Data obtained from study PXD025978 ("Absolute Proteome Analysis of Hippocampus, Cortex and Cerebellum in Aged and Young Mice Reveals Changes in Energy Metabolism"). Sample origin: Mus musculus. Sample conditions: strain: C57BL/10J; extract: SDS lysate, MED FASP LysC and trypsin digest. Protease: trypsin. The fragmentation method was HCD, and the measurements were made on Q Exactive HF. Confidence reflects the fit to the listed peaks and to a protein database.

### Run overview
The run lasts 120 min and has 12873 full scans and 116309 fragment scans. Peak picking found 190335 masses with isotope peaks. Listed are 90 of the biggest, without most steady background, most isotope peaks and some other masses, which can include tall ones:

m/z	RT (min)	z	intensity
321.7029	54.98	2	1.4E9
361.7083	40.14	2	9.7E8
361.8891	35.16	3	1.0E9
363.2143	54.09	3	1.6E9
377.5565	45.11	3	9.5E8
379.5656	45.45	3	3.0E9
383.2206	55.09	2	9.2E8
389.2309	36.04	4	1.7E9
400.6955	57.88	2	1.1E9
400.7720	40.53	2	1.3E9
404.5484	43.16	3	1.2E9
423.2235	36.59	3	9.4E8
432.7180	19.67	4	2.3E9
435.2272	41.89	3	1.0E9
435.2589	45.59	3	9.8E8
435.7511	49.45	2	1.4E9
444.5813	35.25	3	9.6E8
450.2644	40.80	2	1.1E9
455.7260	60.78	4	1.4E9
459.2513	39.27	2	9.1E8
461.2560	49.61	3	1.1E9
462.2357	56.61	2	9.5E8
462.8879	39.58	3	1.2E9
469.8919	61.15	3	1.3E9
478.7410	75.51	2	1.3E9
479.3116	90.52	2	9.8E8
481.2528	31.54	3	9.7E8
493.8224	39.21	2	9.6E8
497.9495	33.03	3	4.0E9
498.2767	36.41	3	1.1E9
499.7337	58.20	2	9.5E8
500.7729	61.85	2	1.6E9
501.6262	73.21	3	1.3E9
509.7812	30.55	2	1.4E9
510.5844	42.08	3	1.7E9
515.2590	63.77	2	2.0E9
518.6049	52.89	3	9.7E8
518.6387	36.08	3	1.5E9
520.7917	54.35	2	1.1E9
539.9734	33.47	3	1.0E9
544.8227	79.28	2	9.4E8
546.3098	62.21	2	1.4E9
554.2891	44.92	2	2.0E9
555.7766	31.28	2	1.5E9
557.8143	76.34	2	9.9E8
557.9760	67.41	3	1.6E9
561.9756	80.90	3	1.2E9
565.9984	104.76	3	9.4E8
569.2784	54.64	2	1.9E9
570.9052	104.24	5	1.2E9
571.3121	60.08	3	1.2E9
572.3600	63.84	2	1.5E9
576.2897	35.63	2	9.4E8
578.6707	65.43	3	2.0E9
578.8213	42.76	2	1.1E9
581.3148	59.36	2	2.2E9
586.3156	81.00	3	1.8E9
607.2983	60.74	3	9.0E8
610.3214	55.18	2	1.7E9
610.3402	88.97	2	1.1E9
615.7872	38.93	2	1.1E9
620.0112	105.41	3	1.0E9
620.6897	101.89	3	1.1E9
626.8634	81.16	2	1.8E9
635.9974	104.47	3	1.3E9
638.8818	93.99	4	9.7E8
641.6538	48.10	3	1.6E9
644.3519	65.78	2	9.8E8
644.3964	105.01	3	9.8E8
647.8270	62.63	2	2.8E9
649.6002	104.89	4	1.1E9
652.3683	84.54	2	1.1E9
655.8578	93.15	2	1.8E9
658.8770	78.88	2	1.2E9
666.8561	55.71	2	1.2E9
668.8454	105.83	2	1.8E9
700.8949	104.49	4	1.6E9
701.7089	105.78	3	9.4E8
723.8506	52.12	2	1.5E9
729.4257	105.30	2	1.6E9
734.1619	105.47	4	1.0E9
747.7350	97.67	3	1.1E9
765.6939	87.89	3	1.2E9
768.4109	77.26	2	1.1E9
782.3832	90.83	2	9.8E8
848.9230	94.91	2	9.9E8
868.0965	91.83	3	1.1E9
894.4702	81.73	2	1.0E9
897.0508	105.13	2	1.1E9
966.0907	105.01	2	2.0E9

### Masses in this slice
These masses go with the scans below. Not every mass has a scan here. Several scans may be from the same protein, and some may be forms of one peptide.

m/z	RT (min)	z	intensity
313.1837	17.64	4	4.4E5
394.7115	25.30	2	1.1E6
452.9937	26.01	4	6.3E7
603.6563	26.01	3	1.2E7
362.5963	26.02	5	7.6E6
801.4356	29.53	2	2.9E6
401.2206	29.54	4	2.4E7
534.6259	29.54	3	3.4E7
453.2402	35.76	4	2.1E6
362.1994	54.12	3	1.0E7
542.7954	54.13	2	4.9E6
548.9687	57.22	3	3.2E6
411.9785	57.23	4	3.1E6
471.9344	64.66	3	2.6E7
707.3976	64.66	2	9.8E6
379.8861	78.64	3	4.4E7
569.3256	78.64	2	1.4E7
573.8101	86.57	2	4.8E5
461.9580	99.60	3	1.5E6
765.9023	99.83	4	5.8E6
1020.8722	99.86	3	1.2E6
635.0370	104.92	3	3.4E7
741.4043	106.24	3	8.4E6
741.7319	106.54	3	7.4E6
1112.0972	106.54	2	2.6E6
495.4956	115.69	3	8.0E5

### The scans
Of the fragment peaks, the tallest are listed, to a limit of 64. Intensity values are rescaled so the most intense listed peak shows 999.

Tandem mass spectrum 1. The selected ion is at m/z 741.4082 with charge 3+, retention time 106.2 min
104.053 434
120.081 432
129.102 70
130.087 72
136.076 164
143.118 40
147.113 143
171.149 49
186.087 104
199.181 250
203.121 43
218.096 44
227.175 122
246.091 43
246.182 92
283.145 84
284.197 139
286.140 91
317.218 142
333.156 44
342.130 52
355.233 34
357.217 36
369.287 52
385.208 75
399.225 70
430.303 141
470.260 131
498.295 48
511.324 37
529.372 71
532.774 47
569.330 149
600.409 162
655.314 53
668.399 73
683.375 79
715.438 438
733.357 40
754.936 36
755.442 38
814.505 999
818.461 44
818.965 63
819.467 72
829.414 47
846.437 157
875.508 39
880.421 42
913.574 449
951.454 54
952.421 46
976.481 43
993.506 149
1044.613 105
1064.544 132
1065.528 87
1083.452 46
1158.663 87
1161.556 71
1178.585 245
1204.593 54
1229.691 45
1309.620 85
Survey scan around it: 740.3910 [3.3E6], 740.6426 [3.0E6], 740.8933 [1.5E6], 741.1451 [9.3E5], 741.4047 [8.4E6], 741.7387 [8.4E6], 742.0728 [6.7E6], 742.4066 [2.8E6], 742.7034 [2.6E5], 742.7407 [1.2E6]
Assigned peaks:
y1 +K	147.113
y2 +V	246.182
y3 +A	317.218
y4 +L	430.303
y5 +V	529.372
y6 +A	600.409
y7 +D	715.438
y8 +V	814.505
y9 +V	913.574
y10 +M	1044.613
y11 +N	1158.663
y12 +A	1229.691
b2 +II	227.175
b3 +G	284.197
b5 +IN	511.324
b7 +GD	683.375
b8 +Y	846.437
b9 +F	993.506
b10 +A	1064.544
b11 +N	1178.585
b12 +M	1309.620
y1-H2O	129.102
y1-NH3	130.087
b8-NH3	829.414
b9-NH3	976.481
b11-NH3	1161.556
a2	199.181
AN internal	186.087
NM-CO internal	218.096
NM internal	246.091
VDA internal	286.140
FAN internal	333.156
AVLA internal	355.233
VVDA internal	385.208
DAVL internal	399.225
imm M	104.053
imm F	120.081
imm Y	136.076
Peptide call: IIGINGDYFANMVVDAVLAVK (90%)
Source protein: T-complex protein 1 subunit alpha (Tcp1, P11983)

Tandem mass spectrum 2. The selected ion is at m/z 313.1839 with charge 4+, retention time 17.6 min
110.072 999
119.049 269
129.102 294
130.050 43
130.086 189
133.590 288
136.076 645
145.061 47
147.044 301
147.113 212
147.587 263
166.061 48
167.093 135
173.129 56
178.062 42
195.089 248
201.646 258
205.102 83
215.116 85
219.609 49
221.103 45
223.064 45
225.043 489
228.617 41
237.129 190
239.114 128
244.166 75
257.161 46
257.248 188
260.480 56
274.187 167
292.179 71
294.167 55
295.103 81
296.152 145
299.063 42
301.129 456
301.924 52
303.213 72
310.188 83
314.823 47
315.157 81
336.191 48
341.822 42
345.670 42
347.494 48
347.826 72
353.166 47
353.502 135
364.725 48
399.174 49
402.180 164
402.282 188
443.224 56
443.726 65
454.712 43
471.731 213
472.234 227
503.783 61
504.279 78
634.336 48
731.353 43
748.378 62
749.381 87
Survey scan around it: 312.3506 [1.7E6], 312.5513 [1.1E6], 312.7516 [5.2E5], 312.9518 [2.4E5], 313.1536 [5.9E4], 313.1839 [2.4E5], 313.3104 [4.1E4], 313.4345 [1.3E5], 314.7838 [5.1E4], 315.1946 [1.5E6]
Assigned peaks:
y1 +K	147.113
y2 +P	244.166
y6^2	364.725
b2 +RH	294.167
b2^2	147.587
b3^2 +D	205.102
b6^3 +LTR	260.480
b8^2 +LN	503.783
b8^3	336.191
y1-H2O	129.102
y1-NH3	130.086
imm H	110.072
Peptide call: RHDLTRLNPK (98%)
Source protein: Tensin-2 (Tns2, Q8CGB6)

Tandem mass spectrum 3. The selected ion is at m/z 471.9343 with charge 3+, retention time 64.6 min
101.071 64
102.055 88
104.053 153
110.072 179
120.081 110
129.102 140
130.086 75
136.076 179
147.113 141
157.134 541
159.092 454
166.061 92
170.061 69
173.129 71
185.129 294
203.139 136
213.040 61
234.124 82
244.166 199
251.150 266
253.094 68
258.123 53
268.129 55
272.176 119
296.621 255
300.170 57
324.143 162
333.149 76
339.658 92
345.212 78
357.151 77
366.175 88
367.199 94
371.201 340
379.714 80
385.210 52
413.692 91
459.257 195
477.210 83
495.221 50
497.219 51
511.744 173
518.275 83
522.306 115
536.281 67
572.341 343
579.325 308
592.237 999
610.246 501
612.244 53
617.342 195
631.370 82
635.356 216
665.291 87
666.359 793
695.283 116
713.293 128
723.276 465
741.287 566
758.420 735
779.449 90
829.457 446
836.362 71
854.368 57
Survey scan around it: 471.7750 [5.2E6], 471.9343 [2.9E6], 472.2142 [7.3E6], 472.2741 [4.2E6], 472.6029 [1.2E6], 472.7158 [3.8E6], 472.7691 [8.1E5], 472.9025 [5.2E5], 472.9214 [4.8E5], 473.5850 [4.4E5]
Assigned peaks:
y2 +LA	203.139
y4 +YR	522.306
y5 +G	579.325
y6 +S	666.359
y7 +I	779.449
b2 +IH	251.150
b5 +PTS	536.281
b6 +V	635.356
y2-H2O	185.129
b5-H2O	518.275
b6-H2O	617.342
PTSV internal	385.210
imm H	110.072
imm Y	136.076
Peptide call: IHPTSVISGYRLA (99%)
Source protein: T-complex protein 1 subunit alpha (Tcp1, P11983)

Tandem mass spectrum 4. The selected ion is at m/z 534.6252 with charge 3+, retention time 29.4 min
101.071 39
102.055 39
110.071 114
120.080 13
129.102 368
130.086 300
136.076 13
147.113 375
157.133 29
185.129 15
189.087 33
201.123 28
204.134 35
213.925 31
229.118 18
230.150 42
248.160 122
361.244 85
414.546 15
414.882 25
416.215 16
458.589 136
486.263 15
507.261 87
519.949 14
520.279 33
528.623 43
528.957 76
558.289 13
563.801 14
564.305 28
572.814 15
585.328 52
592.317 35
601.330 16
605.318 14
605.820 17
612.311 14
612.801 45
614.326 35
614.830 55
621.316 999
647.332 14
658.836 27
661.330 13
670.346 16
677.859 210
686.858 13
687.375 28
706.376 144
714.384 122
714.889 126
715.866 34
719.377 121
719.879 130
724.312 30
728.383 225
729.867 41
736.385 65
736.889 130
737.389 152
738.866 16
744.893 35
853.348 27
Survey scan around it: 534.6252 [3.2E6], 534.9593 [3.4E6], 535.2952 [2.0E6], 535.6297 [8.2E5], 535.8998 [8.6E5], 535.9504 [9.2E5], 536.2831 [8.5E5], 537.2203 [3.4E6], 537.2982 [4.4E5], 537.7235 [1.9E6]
Assigned peaks:
y1 +K	147.113
y2 +T	248.160
y3 +I	361.244
y11^2	687.375
y11^3	458.589
y12^2 +D	744.893
b2 +LD	229.118
b8^2	520.279
b9^2 +S	563.801
b10^2 +D	621.316
b11^2 +I	677.859
b12^2 +T	728.383
y1-H2O	129.102
y1-NH3	130.086
y2-H2O	230.150
y7-NH3^2	416.215
y9-NH3^2	558.289
y10-NH3^2	614.830
y12-NH3^2	736.385
b6-NH3	737.389
b10-H2O^2	612.311
b10-NH3^2	612.801
b12-H2O^2	719.377
a2	201.123
prec-H2O^3	528.623
imm Q	101.071
imm E	102.055
prec-H2O^3+i	528.957
b12-H2O^2+i	719.879
Peptide call: LDQIRQRESDITK (99%)
Source protein: T-complex protein 1 subunit alpha (Tcp1, P11983)

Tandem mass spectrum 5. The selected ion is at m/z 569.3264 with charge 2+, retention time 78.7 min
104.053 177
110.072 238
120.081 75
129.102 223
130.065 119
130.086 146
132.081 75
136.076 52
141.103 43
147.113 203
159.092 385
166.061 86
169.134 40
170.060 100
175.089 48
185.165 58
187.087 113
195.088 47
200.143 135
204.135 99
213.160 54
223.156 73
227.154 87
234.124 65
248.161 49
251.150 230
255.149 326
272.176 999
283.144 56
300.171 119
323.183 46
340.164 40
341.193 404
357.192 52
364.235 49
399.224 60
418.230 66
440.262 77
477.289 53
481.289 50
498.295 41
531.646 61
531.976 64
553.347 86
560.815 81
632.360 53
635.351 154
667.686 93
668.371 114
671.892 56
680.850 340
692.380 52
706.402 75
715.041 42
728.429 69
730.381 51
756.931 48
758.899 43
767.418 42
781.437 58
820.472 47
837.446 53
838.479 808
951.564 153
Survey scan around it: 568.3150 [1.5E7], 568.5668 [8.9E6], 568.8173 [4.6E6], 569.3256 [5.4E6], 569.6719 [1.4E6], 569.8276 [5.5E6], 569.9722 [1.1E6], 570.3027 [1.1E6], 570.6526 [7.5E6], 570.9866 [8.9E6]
Assigned peaks:
y1 +K	147.113
y2 +G	204.135
y3 +H	341.193
y4 +V	440.262
y5 +L	553.347
y6 +D	668.371
y8 +GL	838.479
y9 +I	951.564
b2 +WI	300.171
b3 +G	357.192
y1-H2O	129.102
y1-NH3	130.086
y3-H2O	323.183
y8-H2O	820.472
a2	272.176
prec-NH3^2	560.815
LV-CO internal	185.165
HG internal	195.088
LV internal	213.160
IGLD internal	399.224
imm H	110.072
imm W	159.092
Peptide call: WIGLDLVHGK (99%)
Source protein: T-complex protein 1 subunit alpha (Tcp1, P11983)

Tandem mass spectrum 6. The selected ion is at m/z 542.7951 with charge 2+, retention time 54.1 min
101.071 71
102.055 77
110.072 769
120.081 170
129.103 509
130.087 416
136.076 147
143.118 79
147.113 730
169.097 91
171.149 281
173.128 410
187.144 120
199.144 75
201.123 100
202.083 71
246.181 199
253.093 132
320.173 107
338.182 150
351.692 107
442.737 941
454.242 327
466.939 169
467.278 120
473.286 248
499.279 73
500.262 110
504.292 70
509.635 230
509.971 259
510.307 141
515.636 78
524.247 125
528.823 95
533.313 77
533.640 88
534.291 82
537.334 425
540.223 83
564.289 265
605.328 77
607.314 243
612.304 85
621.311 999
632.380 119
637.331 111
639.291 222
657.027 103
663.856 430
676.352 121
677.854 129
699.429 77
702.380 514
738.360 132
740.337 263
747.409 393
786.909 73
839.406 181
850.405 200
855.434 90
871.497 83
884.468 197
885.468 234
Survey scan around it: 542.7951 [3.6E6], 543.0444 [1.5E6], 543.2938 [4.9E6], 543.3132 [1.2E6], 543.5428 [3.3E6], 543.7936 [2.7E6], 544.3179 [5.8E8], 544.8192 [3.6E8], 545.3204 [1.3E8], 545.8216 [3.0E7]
Assigned peaks:
y1 +K	147.113
y2 +V	246.181
y6	632.380
y7 +D	747.409
y8 +H	884.468
y8^2	442.737
y9^2 +L	499.279
b2 +SL	201.123
b3 +H	338.182
b5 +DA	524.247
b6 +L	637.331
b7 +C	740.337
b8 +V	839.406
y1-H2O	129.103
y1-NH3	130.087
b3-H2O	320.173
a2	173.128
imm H	110.072
Peptide call: SLHDALCVVK (99%)
Source protein: T-complex protein 1 subunit alpha (Tcp1, P11983)

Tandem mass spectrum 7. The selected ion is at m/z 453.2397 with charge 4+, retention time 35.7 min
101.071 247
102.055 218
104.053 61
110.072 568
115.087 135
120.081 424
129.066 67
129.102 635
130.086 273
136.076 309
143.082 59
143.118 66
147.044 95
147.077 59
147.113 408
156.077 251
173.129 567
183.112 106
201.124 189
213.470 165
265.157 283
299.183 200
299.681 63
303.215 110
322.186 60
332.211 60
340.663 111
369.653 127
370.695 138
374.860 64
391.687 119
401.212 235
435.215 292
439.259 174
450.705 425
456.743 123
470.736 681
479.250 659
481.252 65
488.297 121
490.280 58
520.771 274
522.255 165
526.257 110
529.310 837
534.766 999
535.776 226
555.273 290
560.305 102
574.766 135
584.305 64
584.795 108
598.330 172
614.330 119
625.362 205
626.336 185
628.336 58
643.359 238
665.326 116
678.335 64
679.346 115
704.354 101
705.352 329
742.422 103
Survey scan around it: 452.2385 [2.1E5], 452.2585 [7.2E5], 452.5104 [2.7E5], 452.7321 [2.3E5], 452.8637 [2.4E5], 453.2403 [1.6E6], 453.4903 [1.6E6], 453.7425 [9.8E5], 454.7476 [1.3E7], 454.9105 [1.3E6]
Assigned peaks:
y1 +K	147.113
y2 +R	303.215
y4 +PE	529.310
y4^2	265.157
y5 +N	643.359
y5^2	322.186
y6 +V	742.422
y9^2 +EAQ	535.776
b4	488.297
b5 +H	625.362
b6^2 +N(+0.98)	370.695
b7^2 +E	435.215
b8^2 +A	470.736
b9^2 +Q	534.766
b10^2 +V	584.305
b14^3	555.273
y1-H2O	129.102
y1-NH3	130.086
y5-NH3	626.336
y10-NH3^2	584.795
b9-NH3^2	526.257
imm Q	101.071
imm E	102.055
imm H	110.072
imm F	120.081
Peptide call: LRAFHN(+0.98)EAQVNPERK (95%)
Source protein: T-complex protein 1 subunit alpha (Tcp1, P11983)

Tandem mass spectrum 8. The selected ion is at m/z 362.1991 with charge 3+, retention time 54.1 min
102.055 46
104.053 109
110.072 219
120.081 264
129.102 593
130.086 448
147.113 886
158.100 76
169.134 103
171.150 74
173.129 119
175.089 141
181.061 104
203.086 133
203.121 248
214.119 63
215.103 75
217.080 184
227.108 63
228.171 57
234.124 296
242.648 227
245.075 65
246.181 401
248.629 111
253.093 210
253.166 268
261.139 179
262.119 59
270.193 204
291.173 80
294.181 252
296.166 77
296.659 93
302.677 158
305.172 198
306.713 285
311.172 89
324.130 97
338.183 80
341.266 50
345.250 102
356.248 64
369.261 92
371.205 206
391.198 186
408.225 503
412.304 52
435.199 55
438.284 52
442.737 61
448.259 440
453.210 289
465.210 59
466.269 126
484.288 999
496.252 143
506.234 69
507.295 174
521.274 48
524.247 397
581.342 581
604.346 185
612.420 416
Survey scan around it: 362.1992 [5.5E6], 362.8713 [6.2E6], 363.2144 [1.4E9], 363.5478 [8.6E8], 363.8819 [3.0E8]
Same neutral mass as scan 6, in a different charge state and at about the same time. Shared peaks include that scan's b3, b5, y1, y2 and y8^2.
Assigned peaks:
y1 +K	147.113
y2 +V	246.181
y3 +V	345.250
y3^2	173.129
y4 +C	448.259
y8^2	442.737
b3 +SLH	338.183
b4 +D	453.210
b4^2	227.108
b5 +A	524.247
y1-H2O	129.102
y1-NH3	130.086
y2-H2O	228.171
b4-H2O	435.199
b5-H2O	506.234
a5	496.252
HDA internal	324.130
imm H	110.072
Peptide call: SLHDALCVVK (99%)
Source protein: T-complex protein 1 subunit alpha (Tcp1, P11983)

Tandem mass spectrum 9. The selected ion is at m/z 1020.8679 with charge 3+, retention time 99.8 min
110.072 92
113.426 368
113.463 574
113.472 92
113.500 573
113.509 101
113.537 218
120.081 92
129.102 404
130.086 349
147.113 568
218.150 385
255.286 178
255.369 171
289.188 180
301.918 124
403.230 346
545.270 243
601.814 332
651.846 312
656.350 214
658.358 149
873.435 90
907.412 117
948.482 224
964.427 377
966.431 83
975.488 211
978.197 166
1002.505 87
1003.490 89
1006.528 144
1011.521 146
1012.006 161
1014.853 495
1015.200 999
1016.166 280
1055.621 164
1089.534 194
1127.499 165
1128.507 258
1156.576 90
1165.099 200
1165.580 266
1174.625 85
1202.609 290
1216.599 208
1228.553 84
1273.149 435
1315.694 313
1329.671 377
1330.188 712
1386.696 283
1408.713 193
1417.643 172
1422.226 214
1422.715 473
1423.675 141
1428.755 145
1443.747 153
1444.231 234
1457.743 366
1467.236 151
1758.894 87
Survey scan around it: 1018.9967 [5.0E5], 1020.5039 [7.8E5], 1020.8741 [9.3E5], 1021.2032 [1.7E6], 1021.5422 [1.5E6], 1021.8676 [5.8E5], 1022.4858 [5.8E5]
Assigned peaks:
y1 +K	147.113
y2 +A	218.150
y3 +A	289.188
y4 +N	403.230
y12^2	651.846
y16^2	873.435
b8	975.488
b9 +N	1089.534
b9^2	545.270
b10 +L	1202.609
b10^2	601.814
b11 +I	1315.694
b11^2	658.358
b15	1758.894
b20^2	1165.099
b21^2 +C	1216.599
b22^2 +L	1273.149
b23^2 +I	1329.671
b24^2 +N	1386.696
b25^2 +A	1422.226
b26^2 +A	1457.743
y1-H2O	129.102
y1-NH3	130.086
b20-NH3^2	1156.576
a10	1174.625
prec-H2O^3	1014.853
prec-NH3^3	1015.200
Peptide call: EAVRYINENLIINTDELGRDCLINAAK (90%)
Source protein: T-complex protein 1 subunit alpha (Tcp1, P11983)

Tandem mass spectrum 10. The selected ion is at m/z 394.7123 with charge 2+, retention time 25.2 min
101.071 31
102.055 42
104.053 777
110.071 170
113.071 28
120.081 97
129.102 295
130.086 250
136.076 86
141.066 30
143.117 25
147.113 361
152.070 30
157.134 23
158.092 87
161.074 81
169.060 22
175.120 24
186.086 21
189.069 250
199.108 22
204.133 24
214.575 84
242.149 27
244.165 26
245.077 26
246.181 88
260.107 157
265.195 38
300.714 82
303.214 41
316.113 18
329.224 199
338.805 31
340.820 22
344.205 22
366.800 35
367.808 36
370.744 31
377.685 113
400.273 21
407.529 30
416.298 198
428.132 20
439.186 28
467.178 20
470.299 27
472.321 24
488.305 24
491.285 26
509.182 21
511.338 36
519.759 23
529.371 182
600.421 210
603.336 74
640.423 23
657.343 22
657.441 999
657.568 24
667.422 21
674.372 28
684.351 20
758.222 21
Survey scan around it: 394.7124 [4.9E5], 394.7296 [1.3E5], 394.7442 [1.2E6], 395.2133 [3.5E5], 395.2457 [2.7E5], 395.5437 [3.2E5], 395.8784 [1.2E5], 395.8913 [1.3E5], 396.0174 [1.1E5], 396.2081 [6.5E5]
Assigned peaks:
y1 +K	147.113
y2 +V	246.181
y4 +EL	488.305
y5 +D	603.336
y6 +A	674.372
b2 +NA	186.086
y1-H2O	129.102
y1-NH3	130.086
y4-H2O	470.299
y6-NH3	657.343
b2-NH3	169.060
a2	158.092
imm E	102.055
Peptide call: NADELVK (85%)
Source protein: T-complex protein 1 subunit alpha (Tcp1, P11983)

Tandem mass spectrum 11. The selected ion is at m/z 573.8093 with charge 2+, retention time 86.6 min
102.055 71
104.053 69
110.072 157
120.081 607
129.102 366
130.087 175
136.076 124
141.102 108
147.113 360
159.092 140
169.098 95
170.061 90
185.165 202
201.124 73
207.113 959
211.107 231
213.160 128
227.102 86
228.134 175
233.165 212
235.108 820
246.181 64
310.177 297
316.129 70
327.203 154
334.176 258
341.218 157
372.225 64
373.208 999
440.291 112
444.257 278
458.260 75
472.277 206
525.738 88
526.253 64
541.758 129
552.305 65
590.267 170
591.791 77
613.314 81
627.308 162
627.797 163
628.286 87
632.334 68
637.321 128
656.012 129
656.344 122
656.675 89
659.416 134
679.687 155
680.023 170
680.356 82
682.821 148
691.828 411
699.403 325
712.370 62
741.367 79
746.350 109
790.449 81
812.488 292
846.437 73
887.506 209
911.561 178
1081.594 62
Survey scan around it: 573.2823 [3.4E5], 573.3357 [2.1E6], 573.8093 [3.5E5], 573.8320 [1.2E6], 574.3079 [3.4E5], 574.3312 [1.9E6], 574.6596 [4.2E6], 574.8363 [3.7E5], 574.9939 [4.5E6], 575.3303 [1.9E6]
Assigned peaks: no assignments
Peptide call: no reliable match

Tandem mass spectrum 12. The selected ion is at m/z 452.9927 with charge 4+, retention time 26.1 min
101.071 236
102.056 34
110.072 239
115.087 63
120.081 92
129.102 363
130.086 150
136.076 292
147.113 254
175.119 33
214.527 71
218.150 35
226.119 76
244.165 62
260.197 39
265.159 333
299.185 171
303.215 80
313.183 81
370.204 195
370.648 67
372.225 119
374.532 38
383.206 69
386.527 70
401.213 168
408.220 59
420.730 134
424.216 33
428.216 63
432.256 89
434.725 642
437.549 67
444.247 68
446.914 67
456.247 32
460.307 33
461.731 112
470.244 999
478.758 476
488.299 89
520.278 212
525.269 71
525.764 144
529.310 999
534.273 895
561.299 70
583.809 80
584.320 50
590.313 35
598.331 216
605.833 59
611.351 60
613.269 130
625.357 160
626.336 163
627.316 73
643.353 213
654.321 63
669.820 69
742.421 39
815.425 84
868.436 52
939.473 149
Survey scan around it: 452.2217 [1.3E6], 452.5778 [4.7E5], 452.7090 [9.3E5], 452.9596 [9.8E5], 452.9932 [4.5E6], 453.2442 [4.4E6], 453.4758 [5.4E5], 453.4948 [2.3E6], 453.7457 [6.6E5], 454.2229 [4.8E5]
Against scan 7, the neutral mass is about 0.99 Da lighter. Recurring here: scan 7's b4, b5, y1, y2, y4, y4^2, y5 and y6. Shifted by that mass, divided by the ion's charge: scan 7's b6^2 to 370.204, b7^2 to 434.725, b8^2 to 470.244, b9^2 to 534.273, b10^2 to 583.809.
Assigned peaks:
y1 +K	147.113
y2 +R	303.215
y3 +E	432.256
y4 +P	529.310
y4^2	265.159
y5 +N	643.353
y6 +V	742.421
b4	488.299
b5 +H	625.357
b5^2	313.183
b6^2 +N	370.204
b7 +E	868.436
b7^2	434.725
b8 +A	939.473
b8^2	470.244
b9^2 +Q	534.273
b10^2 +V	583.809
y1-H2O	129.102
y1-NH3	130.086
b8-NH3^2	461.731
b9-H2O^2	525.269
b9-NH3^2	525.764
a4	460.307
PER internal	383.206
EAQV internal	428.216
imm Q	101.071
imm E	102.056
imm H	110.072
imm F	120.081
Peptide call: LRAFHNEAQVNPERK (99%)
Source protein: T-complex protein 1 subunit alpha (Tcp1, P11983)

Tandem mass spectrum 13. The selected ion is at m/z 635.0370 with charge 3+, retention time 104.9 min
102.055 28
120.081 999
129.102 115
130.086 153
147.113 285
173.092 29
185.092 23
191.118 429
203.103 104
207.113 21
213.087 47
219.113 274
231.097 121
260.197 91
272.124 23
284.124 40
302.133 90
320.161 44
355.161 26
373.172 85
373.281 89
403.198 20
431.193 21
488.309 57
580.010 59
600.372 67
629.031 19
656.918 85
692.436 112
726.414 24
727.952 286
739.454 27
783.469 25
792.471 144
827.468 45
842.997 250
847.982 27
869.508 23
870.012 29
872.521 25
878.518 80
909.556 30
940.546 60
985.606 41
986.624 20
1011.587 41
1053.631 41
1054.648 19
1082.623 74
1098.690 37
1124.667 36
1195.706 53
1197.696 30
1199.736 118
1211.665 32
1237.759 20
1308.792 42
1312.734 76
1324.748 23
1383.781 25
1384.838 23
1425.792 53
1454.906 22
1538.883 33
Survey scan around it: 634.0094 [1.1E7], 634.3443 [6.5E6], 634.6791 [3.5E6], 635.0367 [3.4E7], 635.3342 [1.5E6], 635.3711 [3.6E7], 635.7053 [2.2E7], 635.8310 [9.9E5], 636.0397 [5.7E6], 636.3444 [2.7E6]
Assigned peaks:
y1 +K	147.113
y2 +I	260.197
y3 +L	373.281
y4 +D	488.309
y7 +RID	872.521
y8 +L	985.606
y9 +I	1098.690
y10 +T	1199.736
y10^2	600.372
y11^2 +I	656.918
y12^2 +A	692.436
y13 +A	1454.906
y13^2	727.952
y14^2 +E	792.471
y15^2 +T	842.997
y16^2 +A	878.518
b2 +FA	219.113
b3 +T	320.161
y1-H2O	129.102
y1-NH3	130.086
y14-H2O^2	783.469
y16-H2O^2	869.508
b4-H2O	431.193
a2	191.118
prec-H2O^3	629.031
AT internal	173.092
TE-CO internal	203.103
TE-H2O internal	213.087
TE internal	231.097
EAA internal	272.124
ATE-H2O internal	284.124
ATE internal	302.133
ATEA internal	373.172
imm E	102.055
imm F	120.081
y16-H2O^2+i	870.012
Peptide call: FATEAAITILRIDDLIK (99%)
Source protein: T-complex protein 1 subunit alpha (Tcp1, P11983)

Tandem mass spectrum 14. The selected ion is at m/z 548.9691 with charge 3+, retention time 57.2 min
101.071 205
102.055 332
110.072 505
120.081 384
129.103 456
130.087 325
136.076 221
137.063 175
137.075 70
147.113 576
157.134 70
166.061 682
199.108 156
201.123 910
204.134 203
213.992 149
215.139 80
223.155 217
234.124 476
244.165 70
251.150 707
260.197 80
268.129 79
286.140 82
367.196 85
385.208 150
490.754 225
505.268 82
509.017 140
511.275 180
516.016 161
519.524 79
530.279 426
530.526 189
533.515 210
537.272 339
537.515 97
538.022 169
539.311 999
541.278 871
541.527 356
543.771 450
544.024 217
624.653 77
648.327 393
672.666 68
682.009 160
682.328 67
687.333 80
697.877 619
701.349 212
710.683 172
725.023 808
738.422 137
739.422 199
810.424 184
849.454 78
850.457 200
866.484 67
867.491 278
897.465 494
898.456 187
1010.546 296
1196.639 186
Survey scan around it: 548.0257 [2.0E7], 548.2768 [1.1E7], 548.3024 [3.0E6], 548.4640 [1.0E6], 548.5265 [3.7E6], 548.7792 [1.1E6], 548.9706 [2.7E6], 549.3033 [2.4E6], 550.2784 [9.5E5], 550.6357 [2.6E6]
Against scan 3, this peptide measures about 231.10 Da heavier. Recurring here: that scan's b2. Moved by the same mass: that scan's y5 to 810.424 (y7 here), y6 to 897.465 (y8 here), y7 to 1010.546 (y9 here).
Assigned peaks:
y1 +K	147.113
y7	810.424
y8 +S	897.465
y9 +I	1010.546
y11 +SV	1196.639
y13^2 +PT	697.877
y14^3 +H	511.275
b2 +IH	251.150
y1-H2O	129.103
y1-NH3	130.087
a2	223.155
PTS-H2O internal	268.129
PTS internal	286.140
PTSV internal	385.208
imm H	110.072
imm Y	136.076
Peptide call: IHPTSVISGYRLACK (90%)
Source protein: T-complex protein 1 subunit alpha (Tcp1, P11983)

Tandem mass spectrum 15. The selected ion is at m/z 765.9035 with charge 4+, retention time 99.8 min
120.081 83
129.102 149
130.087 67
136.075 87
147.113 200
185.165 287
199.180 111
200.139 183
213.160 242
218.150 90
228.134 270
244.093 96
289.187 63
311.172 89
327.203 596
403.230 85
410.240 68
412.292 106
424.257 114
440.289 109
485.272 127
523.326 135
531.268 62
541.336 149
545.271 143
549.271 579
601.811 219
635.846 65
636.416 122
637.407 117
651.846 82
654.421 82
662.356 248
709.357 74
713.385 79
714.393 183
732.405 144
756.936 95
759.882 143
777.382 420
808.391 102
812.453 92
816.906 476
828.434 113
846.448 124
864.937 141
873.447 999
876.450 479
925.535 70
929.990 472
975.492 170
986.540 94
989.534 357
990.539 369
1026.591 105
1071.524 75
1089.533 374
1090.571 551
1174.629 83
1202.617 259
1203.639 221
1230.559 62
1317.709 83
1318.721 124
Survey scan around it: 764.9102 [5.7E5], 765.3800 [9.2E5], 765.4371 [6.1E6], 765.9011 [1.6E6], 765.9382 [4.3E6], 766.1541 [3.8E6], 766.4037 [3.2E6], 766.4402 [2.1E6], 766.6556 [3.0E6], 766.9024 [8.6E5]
Same neutral mass as scan 9, in a different charge state and at about the same time. Shared peaks include that scan's b10, b10^2, y1, y2, y3, y4, y12^2 and y16^2.
Assigned peaks:
y1 +K	147.113
y2 +A	218.150
y3 +A	289.187
y4 +N	403.230
y12^2	651.846
y13^2 +D	709.357
y14^2 +T	759.882
y15^2 +N	816.906
y16^2 +I	873.447
y17^2 +I	929.990
y18^2 +L	986.540
b6	732.405
b7 +N	846.448
b8 +E	975.492
b9 +N	1089.533
b9^2	545.271
b10 +L	1202.617
b10^2	601.811
y1-H2O	129.102
y1-NH3	130.087
y2-H2O	200.139
y15-NH3^2	808.391
y16-NH3^2	864.937
b6-H2O	714.393
b7-H2O	828.434
b9-H2O	1071.524
a10	1174.629
IN internal	228.134
NE internal	244.093
imm Y	136.075
Peptide call: EAVRYINENLIINTDELGRDCLINAAK (98%)
Source protein: T-complex protein 1 subunit alpha (Tcp1, P11983)

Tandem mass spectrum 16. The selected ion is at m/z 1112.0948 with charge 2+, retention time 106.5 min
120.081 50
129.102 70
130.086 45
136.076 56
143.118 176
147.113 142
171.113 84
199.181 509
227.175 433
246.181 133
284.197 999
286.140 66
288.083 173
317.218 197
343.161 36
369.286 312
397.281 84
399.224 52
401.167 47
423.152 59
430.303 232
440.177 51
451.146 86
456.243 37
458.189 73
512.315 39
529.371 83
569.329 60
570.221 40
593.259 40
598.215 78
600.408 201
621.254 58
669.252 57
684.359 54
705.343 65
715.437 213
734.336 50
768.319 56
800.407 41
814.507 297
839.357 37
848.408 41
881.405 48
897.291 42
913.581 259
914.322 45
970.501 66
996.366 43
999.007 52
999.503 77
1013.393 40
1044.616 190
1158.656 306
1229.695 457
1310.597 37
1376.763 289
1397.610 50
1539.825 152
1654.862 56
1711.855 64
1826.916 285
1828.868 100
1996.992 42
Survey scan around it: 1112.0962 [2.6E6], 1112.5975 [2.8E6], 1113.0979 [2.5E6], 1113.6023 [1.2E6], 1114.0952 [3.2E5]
Relative to scan 1, this peptide measures about 0.97 Da heavier. Recurring here: that scan's y4, y5, y6, y7, y8, y10, y11 and y12. Shifted by that mass: that scan's b7 to 684.359.
Assigned peaks:
y1 +K	147.113
y2 +V	246.181
y3 +A	317.218
y4 +L	430.303
y5 +V	529.371
y6 +A	600.408
y7 +D	715.437
y8 +V	814.507
y10 +MV	1044.616
y11 +N	1158.656
y12 +A	1229.695
y13 +F	1376.763
y14 +Y	1539.825
y15 +D	1654.862
y17 +N(+0.98)G	1826.916
y18^2 +I	970.501
y19 +G	1996.992
y19^2	999.007
b2 +II	227.175
b3 +G	284.197
b4 +I	397.281
b6 +N(+0.98)G	569.329
b7 +D	684.359
y1-H2O	129.102
y1-NH3	130.086
a2	199.181
a4	369.286
IG-CO internal	143.118
IG internal	171.113
GIN(+0.98) internal	286.140
N(+0.98)GD internal	288.083
GIN(+0.98)G internal	343.161
IGIN(+0.98) internal	399.224
IN(+0.98)GD internal	401.167
N(+0.98)GDY internal	451.146
imm F	120.081
imm Y	136.076
y19^2+i	999.503
Peptide call: IIGIN(+0.98)GDYFANMVVDAVLAVK (99%)
Source protein: T-complex protein 1 subunit alpha (Tcp1, P11983)

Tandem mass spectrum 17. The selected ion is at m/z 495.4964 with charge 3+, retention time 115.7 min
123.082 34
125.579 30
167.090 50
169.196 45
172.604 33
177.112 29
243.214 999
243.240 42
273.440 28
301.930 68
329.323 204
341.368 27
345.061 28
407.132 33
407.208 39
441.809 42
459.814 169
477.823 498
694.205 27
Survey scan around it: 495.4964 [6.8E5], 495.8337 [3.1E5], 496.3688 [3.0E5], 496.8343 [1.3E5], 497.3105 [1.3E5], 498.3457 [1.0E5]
Assigned peaks: no assignments
Peptide call: no confident match

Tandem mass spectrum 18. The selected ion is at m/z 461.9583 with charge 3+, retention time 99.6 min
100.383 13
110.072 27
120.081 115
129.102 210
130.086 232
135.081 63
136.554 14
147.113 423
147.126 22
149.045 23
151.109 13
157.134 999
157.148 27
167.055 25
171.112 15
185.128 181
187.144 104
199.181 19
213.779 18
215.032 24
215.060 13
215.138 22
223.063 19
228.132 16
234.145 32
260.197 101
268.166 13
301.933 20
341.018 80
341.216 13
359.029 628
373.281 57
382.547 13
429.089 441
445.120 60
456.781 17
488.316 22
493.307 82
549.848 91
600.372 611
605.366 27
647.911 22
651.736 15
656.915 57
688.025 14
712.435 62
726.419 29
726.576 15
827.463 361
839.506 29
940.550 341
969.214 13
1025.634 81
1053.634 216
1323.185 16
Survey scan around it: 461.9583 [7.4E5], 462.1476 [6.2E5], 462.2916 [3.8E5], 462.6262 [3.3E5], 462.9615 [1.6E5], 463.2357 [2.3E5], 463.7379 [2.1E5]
Compared with scan 13, this peptide measures about 519.24 Da lighter. Shared peaks include that scan's y1, y2, y3, y10^2 and y11^2.
Assigned peaks:
y1 +K	147.113
y2 +I	260.197
y3 +L	373.281
y3^2	187.144
y8^2	493.307
y9^2 +I	549.848
y10^2 +T	600.372
y11^2 +I	656.915
b2 +AI	185.128
y1-H2O	129.102
y1-NH3	130.086
y11-H2O^2	647.911
b3-H2O	268.166
a2	157.134
IT internal	215.138
Peptide call: AITILRIDDLIK (99%)
Source protein: T-complex protein 1 subunit alpha (Tcp1, P11983)

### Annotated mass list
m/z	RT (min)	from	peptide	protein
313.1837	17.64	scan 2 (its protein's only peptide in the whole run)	RHDLTRLNPK	Tns2 (rests on one peptide)
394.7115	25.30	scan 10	NADELVK	Tcp1
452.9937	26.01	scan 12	LRAFHNEAQVNPERK	Tcp1
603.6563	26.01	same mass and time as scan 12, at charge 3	LRAFHNEAQVNPERK	Tcp1
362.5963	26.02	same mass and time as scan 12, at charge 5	LRAFHNEAQVNPERK	Tcp1
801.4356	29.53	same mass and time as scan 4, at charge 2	LDQIRQRESDITK	Tcp1
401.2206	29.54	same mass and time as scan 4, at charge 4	LDQIRQRESDITK	Tcp1
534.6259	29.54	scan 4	LDQIRQRESDITK	Tcp1
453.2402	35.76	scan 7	LRAFHN(+0.98)EAQVNPERK	Tcp1
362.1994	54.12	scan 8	SLHDALCVVK	Tcp1
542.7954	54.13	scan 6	SLHDALCVVK	Tcp1
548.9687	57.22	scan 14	IHPTSVISGYRLACK	Tcp1
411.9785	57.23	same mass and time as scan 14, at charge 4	IHPTSVISGYRLACK	Tcp1
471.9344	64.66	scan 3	IHPTSVISGYRLA	Tcp1
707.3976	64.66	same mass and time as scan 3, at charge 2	IHPTSVISGYRLA	Tcp1
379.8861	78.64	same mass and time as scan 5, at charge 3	WIGLDLVHGK	Tcp1
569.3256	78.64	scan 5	WIGLDLVHGK	Tcp1
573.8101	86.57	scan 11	not assigned	-
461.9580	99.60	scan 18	AITILRIDDLIK	Tcp1
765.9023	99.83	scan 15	EAVRYINENLIINTDELGRDCLINAAK	Tcp1
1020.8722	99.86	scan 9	EAVRYINENLIINTDELGRDCLINAAK	Tcp1
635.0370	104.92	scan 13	FATEAAITILRIDDLIK	Tcp1
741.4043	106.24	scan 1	IIGINGDYFANMVVDAVLAVK	Tcp1
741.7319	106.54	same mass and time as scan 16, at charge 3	IIGIN(+0.98)GDYFANMVVDAVLAVK	Tcp1
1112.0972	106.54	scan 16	IIGIN(+0.98)GDYFANMVVDAVLAVK	Tcp1
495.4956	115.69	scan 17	not assigned	-

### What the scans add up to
- Scans 1, 3, 4, 5, 6, 7, 8, 9, 10, 12, 13, 14, 15, 16 and 18: 11 peptides of T-complex protein 1 subunit alpha (Tcp1, P11983). These scans cover residues 103-109, 112-153, 160-180, 260-272, 391-400, 467-481, 485-494 and 516-532 of its 556 residues.